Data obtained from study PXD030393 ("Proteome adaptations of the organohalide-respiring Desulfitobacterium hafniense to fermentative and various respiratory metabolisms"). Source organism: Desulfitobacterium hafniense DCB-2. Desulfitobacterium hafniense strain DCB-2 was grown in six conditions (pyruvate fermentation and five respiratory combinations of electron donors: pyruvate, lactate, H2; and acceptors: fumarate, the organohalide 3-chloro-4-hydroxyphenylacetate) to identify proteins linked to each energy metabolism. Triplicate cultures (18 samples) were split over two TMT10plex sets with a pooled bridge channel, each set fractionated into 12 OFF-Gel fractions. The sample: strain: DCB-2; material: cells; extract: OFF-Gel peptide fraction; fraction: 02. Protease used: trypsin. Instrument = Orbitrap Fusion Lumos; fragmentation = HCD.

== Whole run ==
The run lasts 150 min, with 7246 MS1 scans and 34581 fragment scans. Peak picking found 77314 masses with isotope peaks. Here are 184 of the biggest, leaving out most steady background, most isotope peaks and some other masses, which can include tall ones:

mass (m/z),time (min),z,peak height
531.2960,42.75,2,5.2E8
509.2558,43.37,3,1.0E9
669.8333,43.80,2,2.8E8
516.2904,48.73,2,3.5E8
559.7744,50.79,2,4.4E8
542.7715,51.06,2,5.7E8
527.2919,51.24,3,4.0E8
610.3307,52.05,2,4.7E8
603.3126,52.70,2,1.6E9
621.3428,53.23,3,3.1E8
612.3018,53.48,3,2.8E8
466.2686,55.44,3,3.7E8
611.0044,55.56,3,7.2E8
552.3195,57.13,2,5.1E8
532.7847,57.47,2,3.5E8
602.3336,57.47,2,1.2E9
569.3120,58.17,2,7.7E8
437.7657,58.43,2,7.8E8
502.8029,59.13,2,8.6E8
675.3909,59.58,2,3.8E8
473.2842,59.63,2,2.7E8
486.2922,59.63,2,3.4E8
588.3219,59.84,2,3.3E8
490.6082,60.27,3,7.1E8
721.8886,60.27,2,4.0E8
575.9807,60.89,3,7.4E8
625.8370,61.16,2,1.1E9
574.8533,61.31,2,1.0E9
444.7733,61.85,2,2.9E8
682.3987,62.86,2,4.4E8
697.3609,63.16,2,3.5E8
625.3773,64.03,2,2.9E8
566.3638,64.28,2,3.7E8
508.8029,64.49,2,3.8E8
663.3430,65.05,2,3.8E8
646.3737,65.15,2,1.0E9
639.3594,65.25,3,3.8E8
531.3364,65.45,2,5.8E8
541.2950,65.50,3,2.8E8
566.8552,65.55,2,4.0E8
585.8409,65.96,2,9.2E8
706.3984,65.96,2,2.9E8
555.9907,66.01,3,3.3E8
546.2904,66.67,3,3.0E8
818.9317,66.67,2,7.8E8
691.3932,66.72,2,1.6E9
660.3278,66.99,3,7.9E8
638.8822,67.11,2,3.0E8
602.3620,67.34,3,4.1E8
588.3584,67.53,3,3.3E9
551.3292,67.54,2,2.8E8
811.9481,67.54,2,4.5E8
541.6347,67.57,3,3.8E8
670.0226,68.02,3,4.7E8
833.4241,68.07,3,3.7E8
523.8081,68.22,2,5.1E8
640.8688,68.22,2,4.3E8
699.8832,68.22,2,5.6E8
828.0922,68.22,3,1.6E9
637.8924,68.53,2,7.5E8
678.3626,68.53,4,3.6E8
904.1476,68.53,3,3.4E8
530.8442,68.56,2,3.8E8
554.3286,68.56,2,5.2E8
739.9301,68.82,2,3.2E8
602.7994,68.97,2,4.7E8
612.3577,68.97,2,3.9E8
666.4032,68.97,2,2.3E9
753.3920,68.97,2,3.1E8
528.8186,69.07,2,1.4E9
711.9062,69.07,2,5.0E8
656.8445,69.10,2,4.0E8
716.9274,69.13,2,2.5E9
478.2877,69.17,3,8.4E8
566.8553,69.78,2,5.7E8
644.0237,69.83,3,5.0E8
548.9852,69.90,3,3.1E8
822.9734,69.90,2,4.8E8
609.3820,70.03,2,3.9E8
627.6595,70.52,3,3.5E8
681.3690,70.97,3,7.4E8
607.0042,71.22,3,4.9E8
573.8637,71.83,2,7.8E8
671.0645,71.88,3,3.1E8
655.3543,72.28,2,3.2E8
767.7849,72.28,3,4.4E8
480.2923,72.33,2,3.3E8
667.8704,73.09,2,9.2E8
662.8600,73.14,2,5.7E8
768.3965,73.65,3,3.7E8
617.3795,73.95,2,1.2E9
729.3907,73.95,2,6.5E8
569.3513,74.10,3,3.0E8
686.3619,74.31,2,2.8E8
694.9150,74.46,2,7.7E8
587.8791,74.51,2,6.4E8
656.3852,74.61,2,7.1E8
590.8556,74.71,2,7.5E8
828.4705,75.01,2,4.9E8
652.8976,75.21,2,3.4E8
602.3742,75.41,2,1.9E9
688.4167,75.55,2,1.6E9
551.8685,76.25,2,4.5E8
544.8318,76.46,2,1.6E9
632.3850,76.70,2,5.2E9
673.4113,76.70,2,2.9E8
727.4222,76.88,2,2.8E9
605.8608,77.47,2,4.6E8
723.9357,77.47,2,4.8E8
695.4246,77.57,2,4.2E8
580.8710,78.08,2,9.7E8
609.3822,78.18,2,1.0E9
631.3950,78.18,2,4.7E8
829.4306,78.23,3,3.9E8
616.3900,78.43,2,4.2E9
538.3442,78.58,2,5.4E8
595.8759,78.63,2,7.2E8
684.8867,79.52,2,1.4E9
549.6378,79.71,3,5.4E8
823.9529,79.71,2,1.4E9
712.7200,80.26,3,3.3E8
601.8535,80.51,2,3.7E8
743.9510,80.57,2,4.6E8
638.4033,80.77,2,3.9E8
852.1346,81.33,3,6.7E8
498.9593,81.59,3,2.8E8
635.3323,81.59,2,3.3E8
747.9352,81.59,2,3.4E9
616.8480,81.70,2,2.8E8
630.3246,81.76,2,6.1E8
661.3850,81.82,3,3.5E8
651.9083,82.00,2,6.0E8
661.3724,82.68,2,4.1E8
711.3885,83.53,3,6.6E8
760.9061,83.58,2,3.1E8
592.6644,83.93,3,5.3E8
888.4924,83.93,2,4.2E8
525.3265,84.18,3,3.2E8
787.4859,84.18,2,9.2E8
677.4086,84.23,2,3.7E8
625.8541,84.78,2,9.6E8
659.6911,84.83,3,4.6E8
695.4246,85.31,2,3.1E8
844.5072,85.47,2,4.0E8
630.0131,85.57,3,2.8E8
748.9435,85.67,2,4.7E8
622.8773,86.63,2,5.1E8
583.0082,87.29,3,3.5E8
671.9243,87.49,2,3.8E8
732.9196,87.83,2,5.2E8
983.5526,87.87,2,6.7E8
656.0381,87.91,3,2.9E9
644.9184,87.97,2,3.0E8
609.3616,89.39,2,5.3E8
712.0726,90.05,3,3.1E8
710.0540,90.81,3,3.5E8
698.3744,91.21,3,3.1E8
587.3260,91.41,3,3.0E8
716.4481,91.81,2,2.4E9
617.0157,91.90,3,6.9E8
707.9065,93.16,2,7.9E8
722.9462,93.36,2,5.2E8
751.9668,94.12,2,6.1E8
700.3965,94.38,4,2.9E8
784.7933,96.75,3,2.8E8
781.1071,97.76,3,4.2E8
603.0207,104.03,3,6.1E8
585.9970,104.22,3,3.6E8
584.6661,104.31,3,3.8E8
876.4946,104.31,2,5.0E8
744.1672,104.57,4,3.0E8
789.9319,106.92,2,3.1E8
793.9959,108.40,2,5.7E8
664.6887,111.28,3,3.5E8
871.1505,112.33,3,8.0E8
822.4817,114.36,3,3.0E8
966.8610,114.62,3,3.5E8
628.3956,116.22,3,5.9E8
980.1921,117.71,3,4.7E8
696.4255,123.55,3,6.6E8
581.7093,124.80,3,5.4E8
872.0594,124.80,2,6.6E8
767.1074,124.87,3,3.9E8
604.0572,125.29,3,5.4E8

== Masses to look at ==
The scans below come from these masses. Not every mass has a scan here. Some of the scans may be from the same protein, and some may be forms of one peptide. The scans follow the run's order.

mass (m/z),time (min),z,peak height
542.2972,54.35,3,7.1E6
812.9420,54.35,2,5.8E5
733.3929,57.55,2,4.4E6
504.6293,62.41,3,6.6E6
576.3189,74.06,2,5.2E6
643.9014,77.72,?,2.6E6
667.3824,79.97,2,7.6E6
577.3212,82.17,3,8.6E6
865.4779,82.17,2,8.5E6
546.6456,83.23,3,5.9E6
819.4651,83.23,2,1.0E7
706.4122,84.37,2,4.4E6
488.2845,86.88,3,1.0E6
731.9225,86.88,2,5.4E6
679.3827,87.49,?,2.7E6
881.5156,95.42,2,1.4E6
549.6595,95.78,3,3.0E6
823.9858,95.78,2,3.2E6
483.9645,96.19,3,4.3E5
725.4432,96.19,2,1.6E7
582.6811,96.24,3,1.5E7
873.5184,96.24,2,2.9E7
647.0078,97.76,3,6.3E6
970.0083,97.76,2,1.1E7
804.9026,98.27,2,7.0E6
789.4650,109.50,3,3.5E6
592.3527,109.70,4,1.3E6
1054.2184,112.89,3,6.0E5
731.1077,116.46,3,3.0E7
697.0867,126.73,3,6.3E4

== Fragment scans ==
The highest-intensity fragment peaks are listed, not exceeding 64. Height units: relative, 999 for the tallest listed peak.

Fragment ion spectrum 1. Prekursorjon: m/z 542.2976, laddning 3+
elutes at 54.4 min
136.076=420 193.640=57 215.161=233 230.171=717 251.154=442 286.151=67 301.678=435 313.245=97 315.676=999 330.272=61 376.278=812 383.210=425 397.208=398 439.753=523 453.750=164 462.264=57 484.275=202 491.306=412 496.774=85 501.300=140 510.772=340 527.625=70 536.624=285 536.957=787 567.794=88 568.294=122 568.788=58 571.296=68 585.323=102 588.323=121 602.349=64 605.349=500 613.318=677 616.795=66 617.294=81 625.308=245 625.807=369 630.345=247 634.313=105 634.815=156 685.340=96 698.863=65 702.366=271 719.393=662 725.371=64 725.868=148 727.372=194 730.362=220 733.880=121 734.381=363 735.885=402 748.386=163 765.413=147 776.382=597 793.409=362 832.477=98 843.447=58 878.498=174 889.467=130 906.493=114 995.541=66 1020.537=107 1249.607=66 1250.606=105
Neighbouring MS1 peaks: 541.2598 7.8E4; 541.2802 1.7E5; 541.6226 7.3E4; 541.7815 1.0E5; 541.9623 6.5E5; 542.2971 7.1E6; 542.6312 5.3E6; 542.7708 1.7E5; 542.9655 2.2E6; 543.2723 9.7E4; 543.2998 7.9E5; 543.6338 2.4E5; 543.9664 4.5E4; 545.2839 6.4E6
Assignment: [TMT6plex]-RDEYINNDK[TMT6plex] (secure)
Protein: DEAD/DEAH box helicase domain protein (Dhaf_0631, B8FV51)
Peaks accounted for: {"imm(Y)": 136.076, "b1++": 193.640, "cleaved tag": 230.171, "b2++": 251.154, "b3++": 315.676, "y1": 376.278, "b4++": 397.208, "b5++": 453.750, "b2-NH3": 484.275, "y2": 491.306, "b2": 501.300, "b6++": 510.772, "parent-NH3+++": 536.624, "b7++": 567.794, "b7++ M+1": 568.294, "y3-NH3": 588.323, "a3": 602.349, "y3": 605.349, "b3-NH3": 613.318, "b8-NH3++": 616.795, "b8-NH3++ M+1": 617.294, "b8++": 625.308, "b8++ M+1": 625.807, "b3": 630.345, "y4-NH3": 702.366, "y4": 719.393, "a4": 765.413, "b4-NH3": 776.382, "b4": 793.409, "y5": 832.477, "a5": 878.498, "b5-NH3": 889.467, "b5": 906.493, "y6": 995.541, "b6": 1020.537, "b8": 1249.607}

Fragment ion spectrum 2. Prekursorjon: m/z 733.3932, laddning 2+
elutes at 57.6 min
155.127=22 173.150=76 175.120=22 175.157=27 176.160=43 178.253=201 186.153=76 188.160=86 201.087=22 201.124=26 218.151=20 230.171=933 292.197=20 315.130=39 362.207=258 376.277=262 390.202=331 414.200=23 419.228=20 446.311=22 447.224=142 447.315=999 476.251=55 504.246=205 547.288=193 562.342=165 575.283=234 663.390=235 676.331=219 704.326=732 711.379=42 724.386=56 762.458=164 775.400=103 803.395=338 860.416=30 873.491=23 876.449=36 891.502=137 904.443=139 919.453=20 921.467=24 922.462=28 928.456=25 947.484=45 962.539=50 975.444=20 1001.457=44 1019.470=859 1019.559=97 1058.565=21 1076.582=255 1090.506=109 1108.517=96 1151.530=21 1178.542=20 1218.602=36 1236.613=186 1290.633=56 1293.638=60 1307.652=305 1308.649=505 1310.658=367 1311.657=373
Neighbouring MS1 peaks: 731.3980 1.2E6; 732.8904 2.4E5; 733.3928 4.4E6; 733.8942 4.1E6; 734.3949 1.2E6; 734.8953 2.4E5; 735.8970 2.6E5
Assignment: [TMT6plex]-C[Carbamidomethyl]GGAEVTDAK[TMT6plex] (secure)
Protein: DEAD/DEAH box helicase domain protein (Dhaf_0631, B8FV51)
Peaks accounted for: {"internal-AE": 201.087, "internal-VT": 201.124, "cleaved tag": 230.171, "internal-GGAE": 315.130, "a1": 362.207, "y1": 376.277, "b1": 390.202, "a2": 419.228, "b2": 447.224, "y2": 447.315, "a3": 476.251, "b3": 504.246, "a4": 547.288, "y3": 562.342, "b4": 575.283, "y4": 663.390, "a5": 676.331, "b5": 704.326, "parent-H2O++": 724.386, "y5": 762.458, "a6": 775.400, "b6": 803.395, "y6-H2O": 873.491, "a7": 876.449, "y6": 891.502, "b7": 904.443, "y7": 962.539, "b8-H2O": 1001.457, "b8": 1019.470, "y8": 1019.559, "y9-H2O": 1058.565, "y9": 1076.582, "b9": 1090.506}

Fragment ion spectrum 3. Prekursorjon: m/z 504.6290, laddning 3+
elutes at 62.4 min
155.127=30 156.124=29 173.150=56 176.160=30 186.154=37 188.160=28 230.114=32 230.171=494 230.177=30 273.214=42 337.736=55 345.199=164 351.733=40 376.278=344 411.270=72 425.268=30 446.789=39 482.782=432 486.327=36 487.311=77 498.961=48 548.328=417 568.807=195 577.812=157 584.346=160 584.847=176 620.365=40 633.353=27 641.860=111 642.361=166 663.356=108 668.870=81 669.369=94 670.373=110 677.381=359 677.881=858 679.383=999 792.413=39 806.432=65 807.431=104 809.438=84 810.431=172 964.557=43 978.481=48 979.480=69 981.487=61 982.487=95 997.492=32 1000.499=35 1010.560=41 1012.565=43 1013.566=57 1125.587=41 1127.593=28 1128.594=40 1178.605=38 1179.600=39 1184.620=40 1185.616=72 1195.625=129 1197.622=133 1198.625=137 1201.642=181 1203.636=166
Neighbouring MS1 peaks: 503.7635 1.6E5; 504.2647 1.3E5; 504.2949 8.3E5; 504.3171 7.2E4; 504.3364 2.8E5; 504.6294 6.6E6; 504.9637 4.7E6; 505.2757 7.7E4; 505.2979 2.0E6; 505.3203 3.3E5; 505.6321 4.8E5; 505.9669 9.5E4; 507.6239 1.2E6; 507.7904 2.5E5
Assignment: [TMT6plex]-DK[TMT6plex]FDGDK[TMT6plex] (secure)
Protein: DEAD/DEAH box helicase domain protein (Dhaf_0631, B8FV51)
Peaks accounted for: {"cleaved tag": 230.171, "b1": 345.199, "b2++": 351.733, "y1": 376.278, "b3++": 425.268, "b4++": 482.782, "y3": 548.328, "b6++": 568.807, "y6++": 584.346, "y6++ M+1": 584.847, "internal-K[TMT6plex]FD": 620.365, "y4": 663.356, "y5-H2O": 792.413, "y5": 810.431, "b4": 964.557}

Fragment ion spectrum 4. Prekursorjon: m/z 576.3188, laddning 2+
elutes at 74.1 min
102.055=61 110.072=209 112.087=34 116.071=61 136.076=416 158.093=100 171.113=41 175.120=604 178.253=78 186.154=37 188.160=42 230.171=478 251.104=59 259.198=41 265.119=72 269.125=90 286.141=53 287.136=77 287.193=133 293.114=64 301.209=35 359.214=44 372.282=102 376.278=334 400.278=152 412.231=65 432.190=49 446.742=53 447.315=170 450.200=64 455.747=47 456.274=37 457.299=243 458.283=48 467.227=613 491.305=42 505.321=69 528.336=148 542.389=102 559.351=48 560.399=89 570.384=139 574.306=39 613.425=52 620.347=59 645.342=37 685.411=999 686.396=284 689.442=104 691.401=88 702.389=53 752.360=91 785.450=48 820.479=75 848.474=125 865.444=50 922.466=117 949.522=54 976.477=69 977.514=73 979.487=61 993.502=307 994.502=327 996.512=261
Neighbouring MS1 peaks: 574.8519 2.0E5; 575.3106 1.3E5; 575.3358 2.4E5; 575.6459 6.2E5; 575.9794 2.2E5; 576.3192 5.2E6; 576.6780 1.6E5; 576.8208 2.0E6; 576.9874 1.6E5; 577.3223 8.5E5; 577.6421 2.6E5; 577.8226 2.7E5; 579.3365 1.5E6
Assignment: [TMT6plex]-GLGLDYER (secure)
Protein: Uncharacterized protein (Dhaf_3035, B8FZZ7)
Peaks accounted for: {"imm(E)": 102.055, "imm(R-NH3)": 112.087, "imm(Y)": 136.076, "y1-NH3": 158.093, "internal-LG": 171.113, "y1": 175.120, "cleaved tag": 230.171, "a1": 259.198, "internal-YE-CO": 265.119, "internal-GLD": 286.141, "y2-NH3": 287.136, "b1": 287.193, "internal-YE": 293.114, "a2": 372.282, "b2": 400.278, "y3-NH3": 450.200, "b3": 457.299, "y3": 467.227, "a4": 542.389, "b4": 570.384, "b5": 685.411, "y6": 752.360, "a6": 820.479, "b6": 848.474, "y7": 865.444, "a7": 949.522, "b7": 977.514}

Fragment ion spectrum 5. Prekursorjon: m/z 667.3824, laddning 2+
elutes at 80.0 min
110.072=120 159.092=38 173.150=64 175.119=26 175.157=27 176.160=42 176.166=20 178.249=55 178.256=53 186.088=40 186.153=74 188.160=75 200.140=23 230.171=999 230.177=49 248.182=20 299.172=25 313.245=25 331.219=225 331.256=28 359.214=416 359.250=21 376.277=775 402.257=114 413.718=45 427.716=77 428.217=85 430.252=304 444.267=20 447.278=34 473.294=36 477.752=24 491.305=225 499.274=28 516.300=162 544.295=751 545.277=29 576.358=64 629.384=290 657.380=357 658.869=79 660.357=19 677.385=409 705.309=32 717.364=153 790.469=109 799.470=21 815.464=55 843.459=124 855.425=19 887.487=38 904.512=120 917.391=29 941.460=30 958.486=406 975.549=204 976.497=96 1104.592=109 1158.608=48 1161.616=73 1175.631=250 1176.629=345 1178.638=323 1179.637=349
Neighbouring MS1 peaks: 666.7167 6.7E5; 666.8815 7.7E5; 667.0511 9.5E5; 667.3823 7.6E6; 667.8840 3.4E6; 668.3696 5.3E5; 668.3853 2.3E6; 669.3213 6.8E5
Assignment: [TMT6plex]-EANIWDK[TMT6plex] (secure)
Protein: DEAD/DEAH box helicase domain protein (Dhaf_0631, B8FV51)
Peaks accounted for: {"imm(W)": 159.092, "internal-AN": 186.088, "cleaved tag": 230.171, "internal-ANI": 299.172, "a1": 331.219, "b1": 359.214, "y1-NH3": 359.250, "y1": 376.277, "a2": 402.257, "b2": 430.252, "y2-H2O": 473.294, "y2": 491.305, "a3": 516.300, "b3": 544.295, "a4": 629.384, "b4": 657.380, "parent-NH3++": 658.869, "y3-NH3": 660.357, "y3": 677.385, "y4": 790.469, "a5": 815.464, "b5": 843.459, "y5-NH3": 887.487, "y5": 904.512, "b6-NH3": 941.460, "b6": 958.486, "y6": 975.549}

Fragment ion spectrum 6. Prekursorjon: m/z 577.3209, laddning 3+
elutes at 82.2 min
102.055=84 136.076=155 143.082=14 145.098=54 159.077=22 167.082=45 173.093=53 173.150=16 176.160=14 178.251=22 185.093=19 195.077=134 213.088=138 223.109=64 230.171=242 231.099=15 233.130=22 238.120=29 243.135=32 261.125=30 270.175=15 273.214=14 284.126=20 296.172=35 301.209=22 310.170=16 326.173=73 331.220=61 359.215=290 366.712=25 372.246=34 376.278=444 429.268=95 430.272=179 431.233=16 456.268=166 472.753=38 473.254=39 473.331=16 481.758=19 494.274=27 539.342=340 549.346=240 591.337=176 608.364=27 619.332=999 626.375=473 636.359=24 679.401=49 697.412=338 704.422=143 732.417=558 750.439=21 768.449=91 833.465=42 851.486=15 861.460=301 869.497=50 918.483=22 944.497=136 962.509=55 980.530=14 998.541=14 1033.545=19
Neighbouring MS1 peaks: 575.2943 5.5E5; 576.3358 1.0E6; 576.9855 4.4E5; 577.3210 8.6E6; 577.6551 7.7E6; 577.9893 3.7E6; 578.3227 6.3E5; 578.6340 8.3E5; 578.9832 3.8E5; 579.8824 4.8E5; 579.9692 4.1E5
Assignment: [TMT6plex]-EPYIETAASYK[TMT6plex] (secure)
Protein: DEAD/DEAH box helicase domain protein (Dhaf_0631, B8FV51)
Peaks accounted for: {"imm(E)": 102.055, "imm(Y)": 136.076, "internal-AA": 143.082, "internal-TA-CO": 145.098, "internal-AS": 159.077, "internal-TA": 173.093, "internal-ET-H2O": 213.088, "cleaved tag": 230.171, "internal-ET": 231.099, "internal-PY-CO": 233.130, "internal-IE": 243.135, "internal-PY": 261.125, "y2++": 270.175, "a1": 331.220, "b1": 359.215, "y1": 376.278, "b2": 456.268, "y2": 539.342, "a3": 591.337, "y3-H2O": 608.364, "b3": 619.332, "y3": 626.375, "y4-H2O": 679.401, "y4": 697.412, "a4": 704.422, "b4": 732.417, "y5-H2O": 750.439, "y5": 768.449, "a5": 833.465, "y6-H2O": 851.486, "b5": 861.460, "y6": 869.497, "b6-H2O": 944.497, "b6": 962.509, "y7-H2O": 980.530, "y7": 998.541, "b7": 1033.545}

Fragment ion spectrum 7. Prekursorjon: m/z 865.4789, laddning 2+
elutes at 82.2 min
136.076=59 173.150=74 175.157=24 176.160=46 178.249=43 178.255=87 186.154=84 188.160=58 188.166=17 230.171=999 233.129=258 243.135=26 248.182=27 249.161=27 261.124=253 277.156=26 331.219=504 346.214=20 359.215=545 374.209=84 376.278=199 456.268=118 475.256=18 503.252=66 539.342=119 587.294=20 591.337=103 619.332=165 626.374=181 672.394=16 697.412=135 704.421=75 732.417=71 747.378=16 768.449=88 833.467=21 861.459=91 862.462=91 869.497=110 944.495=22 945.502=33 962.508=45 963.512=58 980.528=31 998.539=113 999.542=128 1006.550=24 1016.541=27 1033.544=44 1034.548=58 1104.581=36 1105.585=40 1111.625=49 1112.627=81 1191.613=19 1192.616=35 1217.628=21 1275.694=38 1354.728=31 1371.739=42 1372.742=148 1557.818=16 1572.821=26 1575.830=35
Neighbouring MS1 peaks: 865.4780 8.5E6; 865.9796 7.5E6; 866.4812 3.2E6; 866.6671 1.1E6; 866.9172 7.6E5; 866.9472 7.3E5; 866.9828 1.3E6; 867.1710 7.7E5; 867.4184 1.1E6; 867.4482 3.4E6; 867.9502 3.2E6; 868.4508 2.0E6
The same neutral mass as scan 6, in a different charge state and at about the same time. Recurring here: scan 6's b7, y1, y2, y3, y4, y5, y6 and y7.
Assignment: [TMT6plex]-EPYIETAASYK[TMT6plex] (secure)
Protein: DEAD/DEAH box helicase domain protein (Dhaf_0631, B8FV51)
Peaks accounted for: {"imm(Y)": 136.076, "cleaved tag": 230.171, "internal-PY-CO": 233.129, "internal-IE": 243.135, "internal-YI-CO": 249.161, "internal-PY": 261.124, "internal-YI": 277.156, "a1": 331.219, "b1": 359.215, "internal-PYI": 374.209, "y1": 376.278, "b2": 456.268, "internal-PYIE": 503.252, "y2": 539.342, "a3": 591.337, "b3": 619.332, "y3": 626.374, "y4": 697.412, "a4": 704.421, "b4": 732.417, "y5": 768.449, "a5": 833.467, "b5": 861.459, "b5 M+1": 862.462, "y6": 869.497, "b6-H2O": 944.495, "b6": 962.508, "y7-H2O": 980.528, "y7": 998.539, "y7 M+1": 999.542, "b7": 1033.544, "b8": 1104.581, "b8 M+1": 1105.585, "y8": 1111.625, "b9": 1191.613, "y10": 1371.739}

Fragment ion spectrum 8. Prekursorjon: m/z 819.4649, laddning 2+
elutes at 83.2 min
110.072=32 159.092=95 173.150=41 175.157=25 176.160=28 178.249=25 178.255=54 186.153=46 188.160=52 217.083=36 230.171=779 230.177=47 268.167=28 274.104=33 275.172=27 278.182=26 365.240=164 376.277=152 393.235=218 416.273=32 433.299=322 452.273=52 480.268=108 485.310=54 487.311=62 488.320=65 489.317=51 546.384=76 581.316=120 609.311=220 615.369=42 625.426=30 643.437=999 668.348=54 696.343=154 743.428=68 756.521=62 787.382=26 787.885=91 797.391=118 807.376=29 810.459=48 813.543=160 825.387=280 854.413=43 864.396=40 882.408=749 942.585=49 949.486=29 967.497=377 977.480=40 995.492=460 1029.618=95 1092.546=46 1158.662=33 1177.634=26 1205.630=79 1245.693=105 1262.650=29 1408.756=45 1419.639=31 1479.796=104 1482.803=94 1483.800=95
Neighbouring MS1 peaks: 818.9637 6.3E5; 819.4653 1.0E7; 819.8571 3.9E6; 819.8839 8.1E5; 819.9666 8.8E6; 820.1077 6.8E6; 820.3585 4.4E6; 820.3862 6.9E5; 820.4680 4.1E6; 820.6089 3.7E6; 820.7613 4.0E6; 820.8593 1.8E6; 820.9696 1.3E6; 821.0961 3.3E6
Assignment: [TMT6plex]-YSESEGLPLGK[TMT6plex] (secure)
Protein: DEAD/DEAH box helicase domain protein (Dhaf_0631, B8FV51)
Peaks accounted for: {"internal-SE": 217.083, "cleaved tag": 230.171, "internal-GLP": 268.167, "internal-SEG": 274.104, "a1": 365.240, "y1": 376.277, "b1": 393.235, "y2-NH3": 416.273, "y2": 433.299, "a2": 452.273, "b2": 480.268, "y3": 546.384, "a3": 581.316, "b3": 609.311, "y4-H2O": 625.426, "y4": 643.437, "a4": 668.348, "b4": 696.343, "y5": 756.521, "a5": 797.391, "b5-H2O": 807.376, "parent-H2O++": 810.459, "y6": 813.543, "b5": 825.387, "a6": 854.413, "b6-H2O": 864.396, "b6": 882.408, "y7": 942.585, "a7": 967.497, "b7-H2O": 977.480, "b7": 995.492, "y8": 1029.618, "b8": 1092.546, "y9": 1158.662, "a9": 1177.634, "b9": 1205.630, "y10": 1245.693, "b10": 1262.650}

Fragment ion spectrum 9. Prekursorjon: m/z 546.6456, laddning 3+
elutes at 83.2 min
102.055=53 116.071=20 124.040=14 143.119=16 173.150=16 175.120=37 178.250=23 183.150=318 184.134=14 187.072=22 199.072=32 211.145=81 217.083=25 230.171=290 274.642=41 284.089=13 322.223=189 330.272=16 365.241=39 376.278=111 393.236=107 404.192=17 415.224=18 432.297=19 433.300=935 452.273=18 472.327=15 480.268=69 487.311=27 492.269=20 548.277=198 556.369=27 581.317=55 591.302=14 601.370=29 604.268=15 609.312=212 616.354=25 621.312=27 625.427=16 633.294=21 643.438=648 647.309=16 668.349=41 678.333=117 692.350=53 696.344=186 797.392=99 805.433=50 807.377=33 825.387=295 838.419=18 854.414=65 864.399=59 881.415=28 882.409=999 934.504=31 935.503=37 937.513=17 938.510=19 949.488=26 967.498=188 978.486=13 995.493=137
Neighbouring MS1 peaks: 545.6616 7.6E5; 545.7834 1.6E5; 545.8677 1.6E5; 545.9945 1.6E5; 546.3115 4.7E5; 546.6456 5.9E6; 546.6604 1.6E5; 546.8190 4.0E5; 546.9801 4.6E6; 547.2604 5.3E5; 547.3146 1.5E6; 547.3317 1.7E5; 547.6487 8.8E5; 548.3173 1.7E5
Same neutral mass as scan 8, at another charge and at about the same time. Recurring here: scan 8's b3, b4, b5, b6, b7, y1, y2 and y4.
Assignment: [TMT6plex]-YSESEGLPLGK[TMT6plex] (secure)
Protein: DEAD/DEAH box helicase domain protein (Dhaf_0631, B8FV51)
Peaks accounted for: {"imm(E)": 102.055, "internal-LP-CO": 183.150, "internal-EG": 187.072, "internal-SE-H2O": 199.072, "internal-LP": 211.145, "internal-SE": 217.083, "cleaved tag": 230.171, "y4++": 322.223, "a1": 365.241, "y1": 376.278, "b1": 393.236, "y2": 433.300, "a2": 452.273, "b2": 480.268, "a3": 581.317, "b3-H2O": 591.302, "b3": 609.312, "y4-H2O": 625.427, "y4": 643.438, "a4": 668.349, "b4-H2O": 678.333, "b4": 696.344, "a5": 797.392, "b5-H2O": 807.377, "b5": 825.387, "a6": 854.414, "b6-H2O": 864.399, "b6": 882.409, "a7": 967.498, "b7": 995.493}

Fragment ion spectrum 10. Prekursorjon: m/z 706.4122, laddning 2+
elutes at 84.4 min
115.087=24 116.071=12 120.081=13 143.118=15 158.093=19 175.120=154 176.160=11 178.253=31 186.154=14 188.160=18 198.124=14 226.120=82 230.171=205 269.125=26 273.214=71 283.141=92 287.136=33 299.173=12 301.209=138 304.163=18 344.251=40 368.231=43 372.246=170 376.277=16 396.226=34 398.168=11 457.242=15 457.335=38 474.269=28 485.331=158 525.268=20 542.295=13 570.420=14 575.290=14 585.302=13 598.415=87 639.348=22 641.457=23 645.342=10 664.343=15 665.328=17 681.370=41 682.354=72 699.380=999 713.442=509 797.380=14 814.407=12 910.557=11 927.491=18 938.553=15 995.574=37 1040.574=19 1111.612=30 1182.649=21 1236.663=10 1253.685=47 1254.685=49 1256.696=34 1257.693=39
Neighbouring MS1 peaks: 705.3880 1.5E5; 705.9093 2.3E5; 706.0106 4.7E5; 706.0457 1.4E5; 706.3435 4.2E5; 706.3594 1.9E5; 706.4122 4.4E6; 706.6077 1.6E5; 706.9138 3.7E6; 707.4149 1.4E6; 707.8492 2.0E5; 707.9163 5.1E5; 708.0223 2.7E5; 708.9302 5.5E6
Assignment: [TMT6plex]-AALLDPQGIER (secure)
Protein: Uncharacterized protein (Dhaf_3035, B8FZZ7)
Peaks accounted for: {"y1-NH3": 158.093, "y1": 175.120, "internal-PQ-CO": 198.124, "internal-PQ": 226.120, "cleaved tag": 230.171, "a1": 273.214, "internal-PQG": 283.141, "y2-NH3": 287.136, "internal-QGI": 299.173, "b1": 301.209, "y2": 304.163, "a2": 344.251, "b2": 372.246, "internal-PQGI": 396.226, "internal-DPQG": 398.168, "y4-NH3": 457.242, "a3": 457.335, "y4": 474.269, "b3": 485.331, "internal-PQGIE": 525.268, "a4": 570.420, "y5-NH3": 585.302, "b4": 598.415, "y6-H2O": 681.370, "y6-NH3": 682.354, "y6": 699.380, "b5": 713.442, "y7-NH3": 797.380, "y7": 814.407, "a7": 910.557, "y8": 927.491, "b7": 938.553, "b8": 995.574, "y9": 1040.574, "y10": 1111.612}

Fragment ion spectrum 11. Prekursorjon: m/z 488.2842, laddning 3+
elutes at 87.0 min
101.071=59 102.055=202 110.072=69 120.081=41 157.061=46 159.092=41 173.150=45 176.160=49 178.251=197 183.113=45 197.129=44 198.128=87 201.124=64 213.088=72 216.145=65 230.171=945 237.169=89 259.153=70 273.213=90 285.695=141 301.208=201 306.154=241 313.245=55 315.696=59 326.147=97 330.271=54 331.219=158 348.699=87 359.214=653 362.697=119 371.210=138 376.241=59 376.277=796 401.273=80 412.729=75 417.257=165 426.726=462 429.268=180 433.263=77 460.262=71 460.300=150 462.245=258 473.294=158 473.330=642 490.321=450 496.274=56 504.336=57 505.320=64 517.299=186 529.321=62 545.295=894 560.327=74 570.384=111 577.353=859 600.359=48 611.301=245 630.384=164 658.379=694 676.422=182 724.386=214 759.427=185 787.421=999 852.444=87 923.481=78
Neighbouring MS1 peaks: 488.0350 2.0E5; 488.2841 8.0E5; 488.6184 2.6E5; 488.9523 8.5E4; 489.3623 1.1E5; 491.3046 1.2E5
Assignment: [TMT6plex]-EWLEVSNK[TMT6plex] (secure)
Protein: DEAD/DEAH box helicase domain protein (Dhaf_0631, B8FV51)
Peaks accounted for: {"imm(E)": 102.055, "imm(W)": 159.092, "cleaved tag": 230.171, "a1": 331.219, "b1": 359.214, "y1": 376.277, "y2-NH3": 473.294, "y2": 490.321, "a2": 517.299, "b2": 545.295, "y3-NH3": 560.327, "y3": 577.353, "a3": 630.384, "b3": 658.379, "y4": 676.422, "a4": 759.427, "b4": 787.421}

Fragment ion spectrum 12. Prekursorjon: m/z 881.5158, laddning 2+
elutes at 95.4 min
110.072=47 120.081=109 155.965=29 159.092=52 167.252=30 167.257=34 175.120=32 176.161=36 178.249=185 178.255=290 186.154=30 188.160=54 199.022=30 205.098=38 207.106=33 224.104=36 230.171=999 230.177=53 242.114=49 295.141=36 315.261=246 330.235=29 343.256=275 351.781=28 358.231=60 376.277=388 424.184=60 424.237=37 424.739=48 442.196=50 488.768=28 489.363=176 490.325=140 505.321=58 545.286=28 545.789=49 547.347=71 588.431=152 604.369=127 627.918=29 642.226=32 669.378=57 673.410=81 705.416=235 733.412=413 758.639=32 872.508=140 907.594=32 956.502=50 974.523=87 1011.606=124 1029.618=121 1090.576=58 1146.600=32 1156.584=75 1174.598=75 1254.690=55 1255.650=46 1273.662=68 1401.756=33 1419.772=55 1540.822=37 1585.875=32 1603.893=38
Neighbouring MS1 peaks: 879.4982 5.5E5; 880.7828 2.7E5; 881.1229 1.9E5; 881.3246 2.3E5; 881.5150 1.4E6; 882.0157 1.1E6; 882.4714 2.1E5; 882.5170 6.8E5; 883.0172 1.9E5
Assignment: [TMT6plex]-IFGGEP[Oxidation]QAEVLK[TMT6plex] (favoured)
Protein: Cytoplasmic chaperone TorD family protein (Dhaf_4691, B8FXT7), if the peptide is right
Peaks accounted for: {"imm(F)": 120.081, "internal-FG": 205.098, "cleaved tag": 230.171, "internal-P[Oxidation]Q": 242.114, "a1": 315.261, "b1": 343.256, "y1": 376.277, "internal-EP[Oxidation]QA": 442.196, "y2": 489.363, "b2": 490.325, "b3": 547.347, "y3": 588.431, "b4": 604.369, "a5": 705.416, "b5": 733.412, "parent-H2O++": 872.508, "b7-H2O": 956.502, "b7": 974.523, "y7-H2O": 1011.606, "y7": 1029.618, "a9": 1146.600, "b9-H2O": 1156.584, "b9": 1174.598, "y10-H2O": 1254.690, "b10-H2O": 1255.650, "b10": 1273.662, "y11-H2O": 1401.756, "y11": 1419.772}

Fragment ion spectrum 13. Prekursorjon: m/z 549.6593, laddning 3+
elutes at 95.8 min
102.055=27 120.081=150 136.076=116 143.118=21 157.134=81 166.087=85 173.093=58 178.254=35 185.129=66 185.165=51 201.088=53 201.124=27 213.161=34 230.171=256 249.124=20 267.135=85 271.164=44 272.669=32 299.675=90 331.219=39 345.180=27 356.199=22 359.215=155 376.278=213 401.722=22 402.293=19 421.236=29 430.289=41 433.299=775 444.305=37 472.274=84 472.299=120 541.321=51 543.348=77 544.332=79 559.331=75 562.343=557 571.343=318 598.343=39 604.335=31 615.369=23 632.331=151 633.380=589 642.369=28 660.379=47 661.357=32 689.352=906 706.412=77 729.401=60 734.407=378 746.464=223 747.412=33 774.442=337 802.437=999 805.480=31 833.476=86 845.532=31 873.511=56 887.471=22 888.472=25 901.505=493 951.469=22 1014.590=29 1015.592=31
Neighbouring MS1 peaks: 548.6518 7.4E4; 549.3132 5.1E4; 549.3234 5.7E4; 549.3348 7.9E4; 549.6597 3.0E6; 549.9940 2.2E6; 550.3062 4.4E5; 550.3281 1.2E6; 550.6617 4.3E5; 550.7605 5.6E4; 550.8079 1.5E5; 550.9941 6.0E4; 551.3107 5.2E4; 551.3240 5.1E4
Assignment: [TMT6plex]-EIC[Carbamidomethyl]GLVLAEGK[TMT6plex] (secure)
Protein: DEAD/DEAH box helicase domain protein (Dhaf_0631, B8FV51)
Peaks accounted for: {"imm(E)": 102.055, "internal-LA-CO": 157.134, "internal-AE-CO": 173.093, "internal-LA": 185.129, "internal-LV-CO": 185.165, "internal-AE": 201.088, "internal-LV": 213.161, "cleaved tag": 230.171, "y3-H2O++": 272.669, "a1": 331.219, "b1": 359.215, "y1": 376.278, "y2": 433.299, "a2": 444.305, "b2": 472.299, "y3-H2O": 544.332, "y3": 562.343, "a3": 604.335, "y4-H2O": 615.369, "b3": 632.331, "y4": 633.380, "a4": 661.357, "b4": 689.352, "y5": 746.464, "a5": 774.442, "b5": 802.437, "y6": 845.532, "a6": 873.511, "b6": 901.505, "b7": 1014.590, "b7 M+1": 1015.592}

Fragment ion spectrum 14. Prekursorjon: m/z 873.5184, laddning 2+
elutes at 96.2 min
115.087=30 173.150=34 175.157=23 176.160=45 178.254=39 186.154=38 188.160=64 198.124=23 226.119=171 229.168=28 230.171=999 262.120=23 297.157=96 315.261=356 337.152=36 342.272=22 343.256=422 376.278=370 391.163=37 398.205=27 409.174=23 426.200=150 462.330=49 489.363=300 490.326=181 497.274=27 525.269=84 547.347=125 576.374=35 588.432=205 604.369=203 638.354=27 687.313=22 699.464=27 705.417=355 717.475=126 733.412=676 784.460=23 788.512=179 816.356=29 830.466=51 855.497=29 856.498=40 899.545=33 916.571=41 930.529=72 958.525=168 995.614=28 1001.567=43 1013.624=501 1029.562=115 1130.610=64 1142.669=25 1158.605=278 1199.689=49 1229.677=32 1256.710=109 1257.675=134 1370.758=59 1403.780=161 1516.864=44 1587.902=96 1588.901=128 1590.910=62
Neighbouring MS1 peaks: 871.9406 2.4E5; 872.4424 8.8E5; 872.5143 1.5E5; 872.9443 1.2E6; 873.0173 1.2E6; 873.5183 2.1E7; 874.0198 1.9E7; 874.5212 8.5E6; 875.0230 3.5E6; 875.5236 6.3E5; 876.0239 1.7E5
Assignment: [TMT6plex]-IFGGEPQAEVLK[TMT6plex] (secure)
Protein: Cytoplasmic chaperone TorD family protein (Dhaf_4691, B8FXT7)
Peaks accounted for: {"internal-PQ-CO": 198.124, "internal-PQ": 226.119, "cleaved tag": 230.171, "internal-FGG": 262.120, "internal-PQA": 297.157, "a1": 315.261, "b1": 343.256, "y1": 376.278, "internal-FGGE": 391.163, "internal-EPQA": 426.200, "a2": 462.330, "y2": 489.363, "b2": 490.326, "internal-PQAEV": 525.269, "b3": 547.347, "a4": 576.374, "y3": 588.432, "b4": 604.369, "internal-PQAEVL": 638.354, "y4-H2O": 699.464, "a5": 705.417, "y4": 717.475, "b5": 733.412, "y5": 788.512, "b6": 830.466, "y6-NH3": 899.545, "y6": 916.571, "a7": 930.529, "b7": 958.525, "y7-H2O": 995.614, "a8": 1001.567, "y7": 1013.624, "b8": 1029.562, "a9": 1130.610, "y8": 1142.669, "b9": 1158.605, "y9": 1199.689, "a10": 1229.677, "y10": 1256.710, "b10": 1257.675, "b11": 1370.758, "y11": 1403.780}

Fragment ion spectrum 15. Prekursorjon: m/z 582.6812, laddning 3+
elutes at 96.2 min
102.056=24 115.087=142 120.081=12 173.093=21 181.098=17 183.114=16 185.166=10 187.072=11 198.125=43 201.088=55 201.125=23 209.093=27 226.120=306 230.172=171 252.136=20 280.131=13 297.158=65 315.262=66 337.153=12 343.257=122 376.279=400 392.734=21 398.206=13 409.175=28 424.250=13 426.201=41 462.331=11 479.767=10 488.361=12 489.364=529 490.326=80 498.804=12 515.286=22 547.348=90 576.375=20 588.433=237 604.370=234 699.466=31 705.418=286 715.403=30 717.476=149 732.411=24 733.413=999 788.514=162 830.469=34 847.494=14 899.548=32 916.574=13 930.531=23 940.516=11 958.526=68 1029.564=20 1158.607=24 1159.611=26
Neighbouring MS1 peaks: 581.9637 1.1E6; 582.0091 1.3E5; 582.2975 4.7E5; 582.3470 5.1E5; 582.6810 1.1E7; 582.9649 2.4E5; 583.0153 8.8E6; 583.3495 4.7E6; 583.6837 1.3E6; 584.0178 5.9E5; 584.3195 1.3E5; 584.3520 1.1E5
The same neutral mass as scan 14, at another charge and at about the same time. Recurring here: scan 14's b8, b9, y1, y2, y3, y4, y5 and y6.
Assignment: [TMT6plex]-IFGGEPQAEVLK[TMT6plex] (secure)
Protein: Cytoplasmic chaperone TorD family protein (Dhaf_4691, B8FXT7)
Peaks accounted for: {"imm(E)": 102.056, "imm(F)": 120.081, "internal-AE-CO": 173.093, "internal-GE": 187.072, "internal-PQ-CO": 198.125, "internal-AE": 201.088, "internal-PQ": 226.120, "cleaved tag": 230.172, "internal-PQA": 297.158, "a1": 315.262, "b1": 343.257, "y1": 376.279, "internal-EPQA": 426.201, "a2": 462.331, "y2": 489.364, "b2": 490.326, "y7-NH3++": 498.804, "b3": 547.348, "a4": 576.375, "y3": 588.433, "b4": 604.370, "y4-H2O": 699.466, "a5": 705.418, "b5-H2O": 715.403, "y4": 717.476, "b5": 733.413, "y5": 788.514, "b6": 830.469, "y6-NH3": 899.548, "y6": 916.574, "a7": 930.531, "b7-H2O": 940.516, "b7": 958.526, "b8": 1029.564, "b9": 1158.607, "b9 M+1": 1159.611}

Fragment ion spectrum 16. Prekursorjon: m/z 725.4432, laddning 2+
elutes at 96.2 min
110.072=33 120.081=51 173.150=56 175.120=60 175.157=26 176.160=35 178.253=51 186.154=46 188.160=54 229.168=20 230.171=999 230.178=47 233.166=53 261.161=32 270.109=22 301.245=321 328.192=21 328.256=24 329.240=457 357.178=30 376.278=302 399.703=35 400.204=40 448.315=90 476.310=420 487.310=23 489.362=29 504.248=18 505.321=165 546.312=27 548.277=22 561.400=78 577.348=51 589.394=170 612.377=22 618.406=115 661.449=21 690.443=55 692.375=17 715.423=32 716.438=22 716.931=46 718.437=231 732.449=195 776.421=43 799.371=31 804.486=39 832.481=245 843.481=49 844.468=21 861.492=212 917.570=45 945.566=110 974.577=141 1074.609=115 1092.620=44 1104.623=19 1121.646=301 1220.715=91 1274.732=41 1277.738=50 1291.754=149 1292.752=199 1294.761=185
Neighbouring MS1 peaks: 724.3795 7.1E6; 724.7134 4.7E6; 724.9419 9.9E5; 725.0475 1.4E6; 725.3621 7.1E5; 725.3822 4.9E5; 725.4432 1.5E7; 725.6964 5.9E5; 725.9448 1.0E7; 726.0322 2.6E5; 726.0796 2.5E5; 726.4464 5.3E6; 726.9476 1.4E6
Assignment: [TMT6plex]-VFIENLEK[TMT6plex] (secure)
Protein: DEAD/DEAH box helicase domain protein (Dhaf_0631, B8FV51)
Peaks accounted for: {"imm(F)": 120.081, "cleaved tag": 230.171, "internal-FI-CO": 233.166, "internal-FI": 261.161, "a1": 301.245, "b1": 329.240, "internal-IEN": 357.178, "y1": 376.278, "a2": 448.315, "b2": 476.310, "y2-H2O": 487.310, "internal-FIEN": 504.248, "y2": 505.321, "a3": 561.400, "b3": 589.394, "y3": 618.406, "a4": 690.443, "y4-NH3": 715.423, "parent-H2O++": 716.438, "parent-NH3++": 716.931, "b4": 718.437, "y4": 732.449, "a5": 804.486, "b5": 832.481, "y5-H2O": 843.481, "y5-NH3": 844.468, "y5": 861.492, "a6": 917.570, "b6": 945.566, "y6": 974.577, "b7": 1074.609, "y7-NH3": 1104.623, "y7": 1121.646}

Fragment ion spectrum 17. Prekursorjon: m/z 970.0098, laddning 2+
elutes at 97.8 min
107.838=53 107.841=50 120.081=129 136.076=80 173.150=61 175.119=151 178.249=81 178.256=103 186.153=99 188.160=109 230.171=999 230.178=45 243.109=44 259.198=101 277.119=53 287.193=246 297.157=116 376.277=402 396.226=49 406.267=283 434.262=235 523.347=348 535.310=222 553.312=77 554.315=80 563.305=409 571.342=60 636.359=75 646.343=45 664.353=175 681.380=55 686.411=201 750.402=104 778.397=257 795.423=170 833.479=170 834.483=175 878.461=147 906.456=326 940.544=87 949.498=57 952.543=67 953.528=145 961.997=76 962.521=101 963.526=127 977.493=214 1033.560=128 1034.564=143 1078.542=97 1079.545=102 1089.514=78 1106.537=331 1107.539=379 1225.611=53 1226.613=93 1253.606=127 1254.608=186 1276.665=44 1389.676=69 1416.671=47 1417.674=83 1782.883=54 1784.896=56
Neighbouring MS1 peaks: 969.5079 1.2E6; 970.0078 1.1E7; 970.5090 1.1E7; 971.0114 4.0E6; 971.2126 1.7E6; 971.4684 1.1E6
Assignment: [TMT6plex]-GFETNQAEFYFK[TMT6plex] (secure)
Protein: DEAD/DEAH box helicase domain protein (Dhaf_0631, B8FV51)
Peaks accounted for: {"imm(F)": 120.081, "imm(Y)": 136.076, "cleaved tag": 230.171, "internal-NQ": 243.109, "a1": 259.198, "internal-FE": 277.119, "b1": 287.193, "y1": 376.277, "a2": 406.267, "b2": 434.262, "y2": 523.347, "a3": 535.310, "b3": 563.305, "a4": 636.359, "b4-H2O": 646.343, "b4": 664.353, "y3": 686.411, "a5": 750.402, "b5": 778.397, "y4": 833.479, "y4 M+1": 834.483, "a6": 878.461, "b6": 906.456, "a7": 949.498, "y5": 962.521, "b7": 977.493, "y6": 1033.560, "y6 M+1": 1034.564, "a8": 1078.542, "a8 M+1": 1079.545, "b8-NH3": 1089.514, "b8": 1106.537, "b8 M+1": 1107.539, "a9": 1225.611, "b9": 1253.606, "b9 M+1": 1254.608, "b10": 1416.671}

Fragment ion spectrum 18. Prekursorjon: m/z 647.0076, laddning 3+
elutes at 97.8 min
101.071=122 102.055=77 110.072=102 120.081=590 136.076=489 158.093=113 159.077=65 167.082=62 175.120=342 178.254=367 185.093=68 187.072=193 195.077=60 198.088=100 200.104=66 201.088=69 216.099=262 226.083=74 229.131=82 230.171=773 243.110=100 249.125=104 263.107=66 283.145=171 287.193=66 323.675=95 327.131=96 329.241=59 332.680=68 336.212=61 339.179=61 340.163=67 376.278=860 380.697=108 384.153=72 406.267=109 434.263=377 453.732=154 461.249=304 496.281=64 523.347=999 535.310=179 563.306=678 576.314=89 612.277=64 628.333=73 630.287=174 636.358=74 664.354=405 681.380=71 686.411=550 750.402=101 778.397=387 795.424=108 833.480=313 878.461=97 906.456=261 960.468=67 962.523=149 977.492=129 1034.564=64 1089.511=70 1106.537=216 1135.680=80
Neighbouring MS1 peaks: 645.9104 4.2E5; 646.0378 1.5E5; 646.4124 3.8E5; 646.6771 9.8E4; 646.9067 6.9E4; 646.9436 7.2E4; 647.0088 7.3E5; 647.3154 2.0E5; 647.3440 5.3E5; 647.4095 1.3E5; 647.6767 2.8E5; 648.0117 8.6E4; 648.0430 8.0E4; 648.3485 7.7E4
Same neutral mass as scan 17, at another charge and at about the same time. The peaks in common include that scan's b6, b7, b8, y1, y2, y3, y4 and y5.
Assignment: [TMT6plex]-GFETNQAEFYFK[TMT6plex] (secure)
Protein: DEAD/DEAH box helicase domain protein (Dhaf_0631, B8FV51)
Peaks accounted for: {"imm(Q)": 101.071, "imm(E)": 102.055, "imm(F)": 120.081, "imm(Y)": 136.076, "internal-TN-H2O": 198.088, "internal-QA": 200.104, "internal-AE": 201.088, "internal-TN": 216.099, "cleaved tag": 230.171, "internal-NQ": 243.110, "b1": 287.193, "y1": 376.278, "a2": 406.267, "b2": 434.263, "y2": 523.347, "a3": 535.310, "b3": 563.306, "a4": 636.358, "b4": 664.354, "y3": 686.411, "a5": 750.402, "b5": 778.397, "y4": 833.480, "a6": 878.461, "b6": 906.456, "b7-NH3": 960.468, "y5": 962.523, "b7": 977.492, "b8-NH3": 1089.511, "b8": 1106.537}

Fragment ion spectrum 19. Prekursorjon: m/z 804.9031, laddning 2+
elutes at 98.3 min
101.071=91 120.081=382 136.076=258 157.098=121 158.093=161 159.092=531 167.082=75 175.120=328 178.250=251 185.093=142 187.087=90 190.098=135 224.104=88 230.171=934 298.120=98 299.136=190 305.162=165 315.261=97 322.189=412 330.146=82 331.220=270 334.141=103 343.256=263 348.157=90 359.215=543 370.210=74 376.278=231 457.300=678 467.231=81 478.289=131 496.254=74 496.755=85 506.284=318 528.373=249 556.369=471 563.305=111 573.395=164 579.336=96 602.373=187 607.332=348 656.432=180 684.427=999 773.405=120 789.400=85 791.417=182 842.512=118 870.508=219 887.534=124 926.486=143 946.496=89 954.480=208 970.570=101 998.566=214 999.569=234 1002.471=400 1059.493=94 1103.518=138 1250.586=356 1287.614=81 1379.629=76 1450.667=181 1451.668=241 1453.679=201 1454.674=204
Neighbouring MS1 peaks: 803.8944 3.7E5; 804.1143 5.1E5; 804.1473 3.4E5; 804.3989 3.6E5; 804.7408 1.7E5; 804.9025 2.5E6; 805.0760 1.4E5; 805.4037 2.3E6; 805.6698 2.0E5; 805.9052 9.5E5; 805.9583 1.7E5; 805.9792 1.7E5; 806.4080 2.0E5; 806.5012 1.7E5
Assignment: [TMT6plex]-EFTPSYFGEFR (secure)
Protein: CRISPR-associated protein Cas5 (Dhaf_2183, B8FSK6)
Peaks accounted for: {"imm(F)": 120.081, "imm(Y)": 136.076, "y1-NH3": 158.093, "y1": 175.120, "cleaved tag": 230.171, "y2-NH3": 305.162, "y2": 322.189, "internal-PSY-H2O": 330.146, "a1": 331.220, "internal-FGE": 334.141, "internal-PSY": 348.157, "b1": 359.215, "a2": 478.289, "b2": 506.284, "a3": 579.336, "b3": 607.332, "b5-H2O": 773.405, "b5": 791.417, "a6": 926.486, "b6": 954.480, "y8": 1002.471, "y9": 1103.518, "y10": 1250.586, "b9": 1287.614}

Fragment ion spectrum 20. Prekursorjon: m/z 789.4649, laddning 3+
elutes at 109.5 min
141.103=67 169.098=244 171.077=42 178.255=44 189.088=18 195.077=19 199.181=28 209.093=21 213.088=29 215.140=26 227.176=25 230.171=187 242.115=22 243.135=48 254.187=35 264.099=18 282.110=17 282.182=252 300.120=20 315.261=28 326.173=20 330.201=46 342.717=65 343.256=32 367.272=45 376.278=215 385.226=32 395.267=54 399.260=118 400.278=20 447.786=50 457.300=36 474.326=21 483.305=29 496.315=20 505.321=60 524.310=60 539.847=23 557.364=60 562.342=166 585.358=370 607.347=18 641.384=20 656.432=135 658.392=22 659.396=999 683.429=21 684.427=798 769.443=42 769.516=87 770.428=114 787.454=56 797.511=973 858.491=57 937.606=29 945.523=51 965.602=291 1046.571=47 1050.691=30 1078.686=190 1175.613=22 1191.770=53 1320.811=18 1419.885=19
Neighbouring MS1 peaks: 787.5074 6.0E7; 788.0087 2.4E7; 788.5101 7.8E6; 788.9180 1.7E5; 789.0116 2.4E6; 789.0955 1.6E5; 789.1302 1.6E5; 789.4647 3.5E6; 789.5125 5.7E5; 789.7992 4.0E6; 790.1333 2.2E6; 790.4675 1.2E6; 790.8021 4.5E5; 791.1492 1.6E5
Assignment: [TMT6plex]-IGGQVIPALLETSAQPGEK[TMT6plex] (secure)
Protein: Uncharacterized protein (Dhaf_3035, B8FZZ7)
Peaks accounted for: {"internal-PA-CO": 141.103, "internal-PA": 169.098, "internal-TS-H2O": 171.077, "internal-TS": 189.088, "internal-LL-CO": 199.181, "internal-LE-CO": 215.140, "internal-LL": 227.176, "cleaved tag": 230.171, "internal-LE": 243.135, "internal-IPA": 282.182, "a1": 315.261, "y4++": 330.201, "b1": 343.256, "y1": 376.278, "y5-H2O++": 385.226, "internal-IPAL": 395.267, "b2": 400.278, "b3": 457.300, "y2": 505.321, "internal-PALLE": 524.310, "a4": 557.364, "y3": 562.342, "b4": 585.358, "y4-H2O": 641.384, "a5": 656.432, "y4": 659.396, "b5": 684.427, "y5-H2O": 769.443, "a6": 769.516, "y5-NH3": 770.428, "y5": 787.454, "b6": 797.511, "y6": 858.491, "a8": 937.606, "y7": 945.523, "b8": 965.602, "y8": 1046.571, "a9": 1050.691, "b9": 1078.686, "y9": 1175.613, "b10": 1191.770, "b11": 1320.811}

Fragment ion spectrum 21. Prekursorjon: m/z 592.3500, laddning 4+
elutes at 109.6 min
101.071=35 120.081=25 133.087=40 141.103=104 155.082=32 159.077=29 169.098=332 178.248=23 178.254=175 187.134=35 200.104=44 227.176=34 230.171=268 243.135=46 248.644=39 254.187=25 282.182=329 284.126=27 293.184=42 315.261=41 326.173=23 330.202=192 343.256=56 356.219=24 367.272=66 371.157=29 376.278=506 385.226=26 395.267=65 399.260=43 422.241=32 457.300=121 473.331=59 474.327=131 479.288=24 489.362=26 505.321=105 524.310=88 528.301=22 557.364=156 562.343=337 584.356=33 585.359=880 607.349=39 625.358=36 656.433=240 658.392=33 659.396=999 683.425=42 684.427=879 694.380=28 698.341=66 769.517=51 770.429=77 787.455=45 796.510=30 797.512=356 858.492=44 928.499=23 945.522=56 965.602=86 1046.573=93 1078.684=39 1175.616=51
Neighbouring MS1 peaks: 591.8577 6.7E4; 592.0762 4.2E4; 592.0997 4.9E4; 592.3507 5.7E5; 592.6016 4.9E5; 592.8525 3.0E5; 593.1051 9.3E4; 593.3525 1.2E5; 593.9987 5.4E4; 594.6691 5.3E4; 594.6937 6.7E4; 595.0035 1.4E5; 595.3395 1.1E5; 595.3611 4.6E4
The same neutral mass as scan 20, in a different charge state and at about the same time. The peaks in common include that scan's y3, y4, y4++, y5, y6, y7, y8 and y9.
Assignment: [TMT6plex]-IGGQVIPALLETSAQPGEK[TMT6plex] (secure)
Protein: Uncharacterized protein (Dhaf_3035, B8FZZ7)
Peaks accounted for: {"imm(Q)": 101.071, "internal-PA-CO": 141.103, "internal-PG": 155.082, "internal-SA": 159.077, "internal-PA": 169.098, "internal-AQ": 200.104, "internal-LL": 227.176, "cleaved tag": 230.171, "internal-LE": 243.135, "internal-IPA": 282.182, "internal-PGE": 284.126, "a1": 315.261, "y4++": 330.202, "b1": 343.256, "internal-LLE": 356.219, "y1": 376.278, "y5-H2O++": 385.226, "internal-IPAL": 395.267, "b3": 457.300, "y2": 505.321, "internal-PALLE": 524.310, "a4": 557.364, "y3": 562.343, "b4": 585.359, "internal-PALLET": 625.358, "a5": 656.433, "y4": 659.396, "b5": 684.427, "a6": 769.517, "y5-NH3": 770.429, "y5": 787.455, "b6": 797.512, "y6": 858.492, "y7-NH3": 928.499, "y7": 945.522, "b8": 965.602, "y8": 1046.573, "b9": 1078.684, "y9": 1175.616}

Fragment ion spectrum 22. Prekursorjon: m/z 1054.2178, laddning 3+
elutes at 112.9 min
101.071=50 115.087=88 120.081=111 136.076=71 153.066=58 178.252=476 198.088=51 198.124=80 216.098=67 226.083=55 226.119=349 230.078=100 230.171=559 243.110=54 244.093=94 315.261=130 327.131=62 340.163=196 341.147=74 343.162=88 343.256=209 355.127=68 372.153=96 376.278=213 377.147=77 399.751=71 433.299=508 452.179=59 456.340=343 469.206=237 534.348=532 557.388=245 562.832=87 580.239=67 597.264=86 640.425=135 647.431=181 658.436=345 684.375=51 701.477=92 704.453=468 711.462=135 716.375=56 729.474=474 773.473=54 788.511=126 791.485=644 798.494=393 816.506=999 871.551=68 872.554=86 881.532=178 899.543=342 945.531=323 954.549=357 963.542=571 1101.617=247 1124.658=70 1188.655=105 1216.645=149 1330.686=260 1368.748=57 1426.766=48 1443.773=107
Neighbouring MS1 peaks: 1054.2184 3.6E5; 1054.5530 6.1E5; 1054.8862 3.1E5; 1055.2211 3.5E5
Assignment: [TMT6plex]-ILTTASM[Oxidation]PQNEQSAINDFYSGLTGK[TMT6plex] (secure)
Protein: DEAD/DEAH box helicase domain protein (Dhaf_0631, B8FV51)
Peaks accounted for: {"imm(Q)": 101.071, "imm(F)": 120.081, "imm(Y)": 136.076, "internal-QS-H2O": 198.088, "internal-PQ-CO": 198.124, "internal-QS": 216.098, "internal-NE-H2O": 226.083, "internal-PQ": 226.119, "internal-ND": 230.078, "cleaved tag": 230.171, "internal-QN": 243.110, "internal-NE": 244.093, "a1": 315.261, "internal-PQN": 340.163, "internal-IND": 343.162, "b1": 343.256, "internal-QNE": 372.153, "y1": 376.278, "internal-NDF": 377.147, "y2": 433.299, "b2": 456.340, "internal-PQNE": 469.206, "y3": 534.348, "b3": 557.388, "internal-PQNEQ": 597.264, "b4-H2O": 640.425, "y4": 647.431, "b4": 658.436, "a5": 701.477, "y5": 704.453, "b5-H2O": 711.462, "b5": 729.474, "y6-H2O": 773.473, "a6": 788.511, "y6": 791.485, "b6-H2O": 798.494, "b6": 816.506, "b7-CH4SO": 899.543, "b7-H2O": 945.531, "y7": 954.549, "b7": 963.542, "y8": 1101.617, "b9-CH4SO": 1124.658, "b9": 1188.655, "y9": 1216.645, "y10": 1330.686, "y11": 1443.773}

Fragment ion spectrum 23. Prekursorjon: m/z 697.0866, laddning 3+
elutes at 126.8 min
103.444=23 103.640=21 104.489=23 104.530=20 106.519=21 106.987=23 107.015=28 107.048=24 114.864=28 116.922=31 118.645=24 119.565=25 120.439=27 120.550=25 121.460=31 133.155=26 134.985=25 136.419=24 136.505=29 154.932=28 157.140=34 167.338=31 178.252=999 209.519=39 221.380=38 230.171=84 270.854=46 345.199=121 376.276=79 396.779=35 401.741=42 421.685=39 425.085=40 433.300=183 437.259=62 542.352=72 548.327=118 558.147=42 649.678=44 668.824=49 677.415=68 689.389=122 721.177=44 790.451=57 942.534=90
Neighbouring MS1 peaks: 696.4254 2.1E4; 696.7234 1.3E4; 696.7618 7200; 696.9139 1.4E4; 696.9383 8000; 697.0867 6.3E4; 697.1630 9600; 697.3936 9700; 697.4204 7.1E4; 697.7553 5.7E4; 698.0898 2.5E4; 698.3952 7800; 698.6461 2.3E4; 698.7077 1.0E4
Assignment: [TMT6plex]-QAIM[Oxidation]LASLLLEIDGK[TMT6plex] (probable)
Protein: DEAD/DEAH box helicase domain protein (Dhaf_0631, B8FV51)
Peaks accounted for: {"cleaved tag": 230.171, "y1": 376.276, "y2": 433.300, "b3": 542.352, "y3": 548.327, "b4": 689.389, "y5": 790.451, "b7-H2O": 942.534}

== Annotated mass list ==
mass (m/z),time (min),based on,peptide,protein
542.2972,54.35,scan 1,[TMT6plex]-RDEYINNDK[TMT6plex],DEAD/DEAH box helicase domain protein (B8FV51)
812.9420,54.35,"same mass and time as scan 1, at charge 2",[TMT6plex]-RDEYINNDK[TMT6plex],DEAD/DEAH box helicase domain protein (B8FV51)
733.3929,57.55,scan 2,[TMT6plex]-C[Carbamidomethyl]GGAEVTDAK[TMT6plex],DEAD/DEAH box helicase domain protein (B8FV51)
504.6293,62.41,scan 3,[TMT6plex]-DK[TMT6plex]FDGDK[TMT6plex],DEAD/DEAH box helicase domain protein (B8FV51)
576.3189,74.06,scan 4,[TMT6plex]-GLGLDYER,Uncharacterized protein (B8FZZ7)
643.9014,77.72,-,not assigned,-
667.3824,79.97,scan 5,[TMT6plex]-EANIWDK[TMT6plex],DEAD/DEAH box helicase domain protein (B8FV51)
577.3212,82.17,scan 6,[TMT6plex]-EPYIETAASYK[TMT6plex],DEAD/DEAH box helicase domain protein (B8FV51)
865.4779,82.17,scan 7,[TMT6plex]-EPYIETAASYK[TMT6plex],DEAD/DEAH box helicase domain protein (B8FV51)
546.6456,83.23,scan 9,[TMT6plex]-YSESEGLPLGK[TMT6plex],DEAD/DEAH box helicase domain protein (B8FV51)
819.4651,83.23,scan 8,[TMT6plex]-YSESEGLPLGK[TMT6plex],DEAD/DEAH box helicase domain protein (B8FV51)
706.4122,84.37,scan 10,[TMT6plex]-AALLDPQGIER,Uncharacterized protein (B8FZZ7)
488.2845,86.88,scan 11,[TMT6plex]-EWLEVSNK[TMT6plex],DEAD/DEAH box helicase domain protein (B8FV51)
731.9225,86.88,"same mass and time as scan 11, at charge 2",[TMT6plex]-EWLEVSNK[TMT6plex],DEAD/DEAH box helicase domain protein (B8FV51)
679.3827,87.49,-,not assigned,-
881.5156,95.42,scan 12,[TMT6plex]-IFGGEP[Oxidation]QAEVLK[TMT6plex] (uncertain),"Cytoplasmic chaperone TorD family protein (B8FXT7), if the peptide is right"
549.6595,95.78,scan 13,[TMT6plex]-EIC[Carbamidomethyl]GLVLAEGK[TMT6plex],DEAD/DEAH box helicase domain protein (B8FV51)
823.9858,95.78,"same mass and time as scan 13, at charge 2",[TMT6plex]-EIC[Carbamidomethyl]GLVLAEGK[TMT6plex],DEAD/DEAH box helicase domain protein (B8FV51)
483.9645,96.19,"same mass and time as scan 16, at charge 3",[TMT6plex]-VFIENLEK[TMT6plex],DEAD/DEAH box helicase domain protein (B8FV51)
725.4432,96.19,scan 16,[TMT6plex]-VFIENLEK[TMT6plex],DEAD/DEAH box helicase domain protein (B8FV51)
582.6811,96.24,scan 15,[TMT6plex]-IFGGEPQAEVLK[TMT6plex],Cytoplasmic chaperone TorD family protein (B8FXT7)
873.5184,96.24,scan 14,[TMT6plex]-IFGGEPQAEVLK[TMT6plex],Cytoplasmic chaperone TorD family protein (B8FXT7)
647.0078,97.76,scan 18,[TMT6plex]-GFETNQAEFYFK[TMT6plex],DEAD/DEAH box helicase domain protein (B8FV51)
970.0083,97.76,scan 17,[TMT6plex]-GFETNQAEFYFK[TMT6plex],DEAD/DEAH box helicase domain protein (B8FV51)
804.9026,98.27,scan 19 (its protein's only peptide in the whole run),[TMT6plex]-EFTPSYFGEFR,CRISPR-associated protein Cas5 (B8FSK6) (rests on one peptide)
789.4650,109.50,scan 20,[TMT6plex]-IGGQVIPALLETSAQPGEK[TMT6plex],Uncharacterized protein (B8FZZ7)
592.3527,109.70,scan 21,[TMT6plex]-IGGQVIPALLETSAQPGEK[TMT6plex],Uncharacterized protein (B8FZZ7)
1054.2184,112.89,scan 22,[TMT6plex]-ILTTASM[Oxidation]PQNEQSAINDFYSGLTGK[TMT6plex],DEAD/DEAH box helicase domain protein (B8FV51)
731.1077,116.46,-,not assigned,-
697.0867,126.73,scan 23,[TMT6plex]-QAIM[Oxidation]LASLLLEIDGK[TMT6plex],DEAD/DEAH box helicase domain protein (B8FV51)

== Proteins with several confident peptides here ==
- Scans 1, 2, 3, 5, 6, 7, 8, 9, 11, 13, 16, 17, 18, 22 and 23: 12 peptides of DEAD/DEAH box helicase domain protein (Dhaf_0631, B8FV51). These scans cover residues 54-64, 264-271, 313-319, 322-329, 371-395, 552-562, 761-775, 804-810, 1251-1270, 1353-1364 and 1480-1489 of its 1740 residues.
- Scans 4, 10, 20 and 21: 3 peptides of Uncharacterized protein (Dhaf_3035, B8FZZ7). These scans cover residues 41-59, 85-95 and 478-485 of its 676 residues.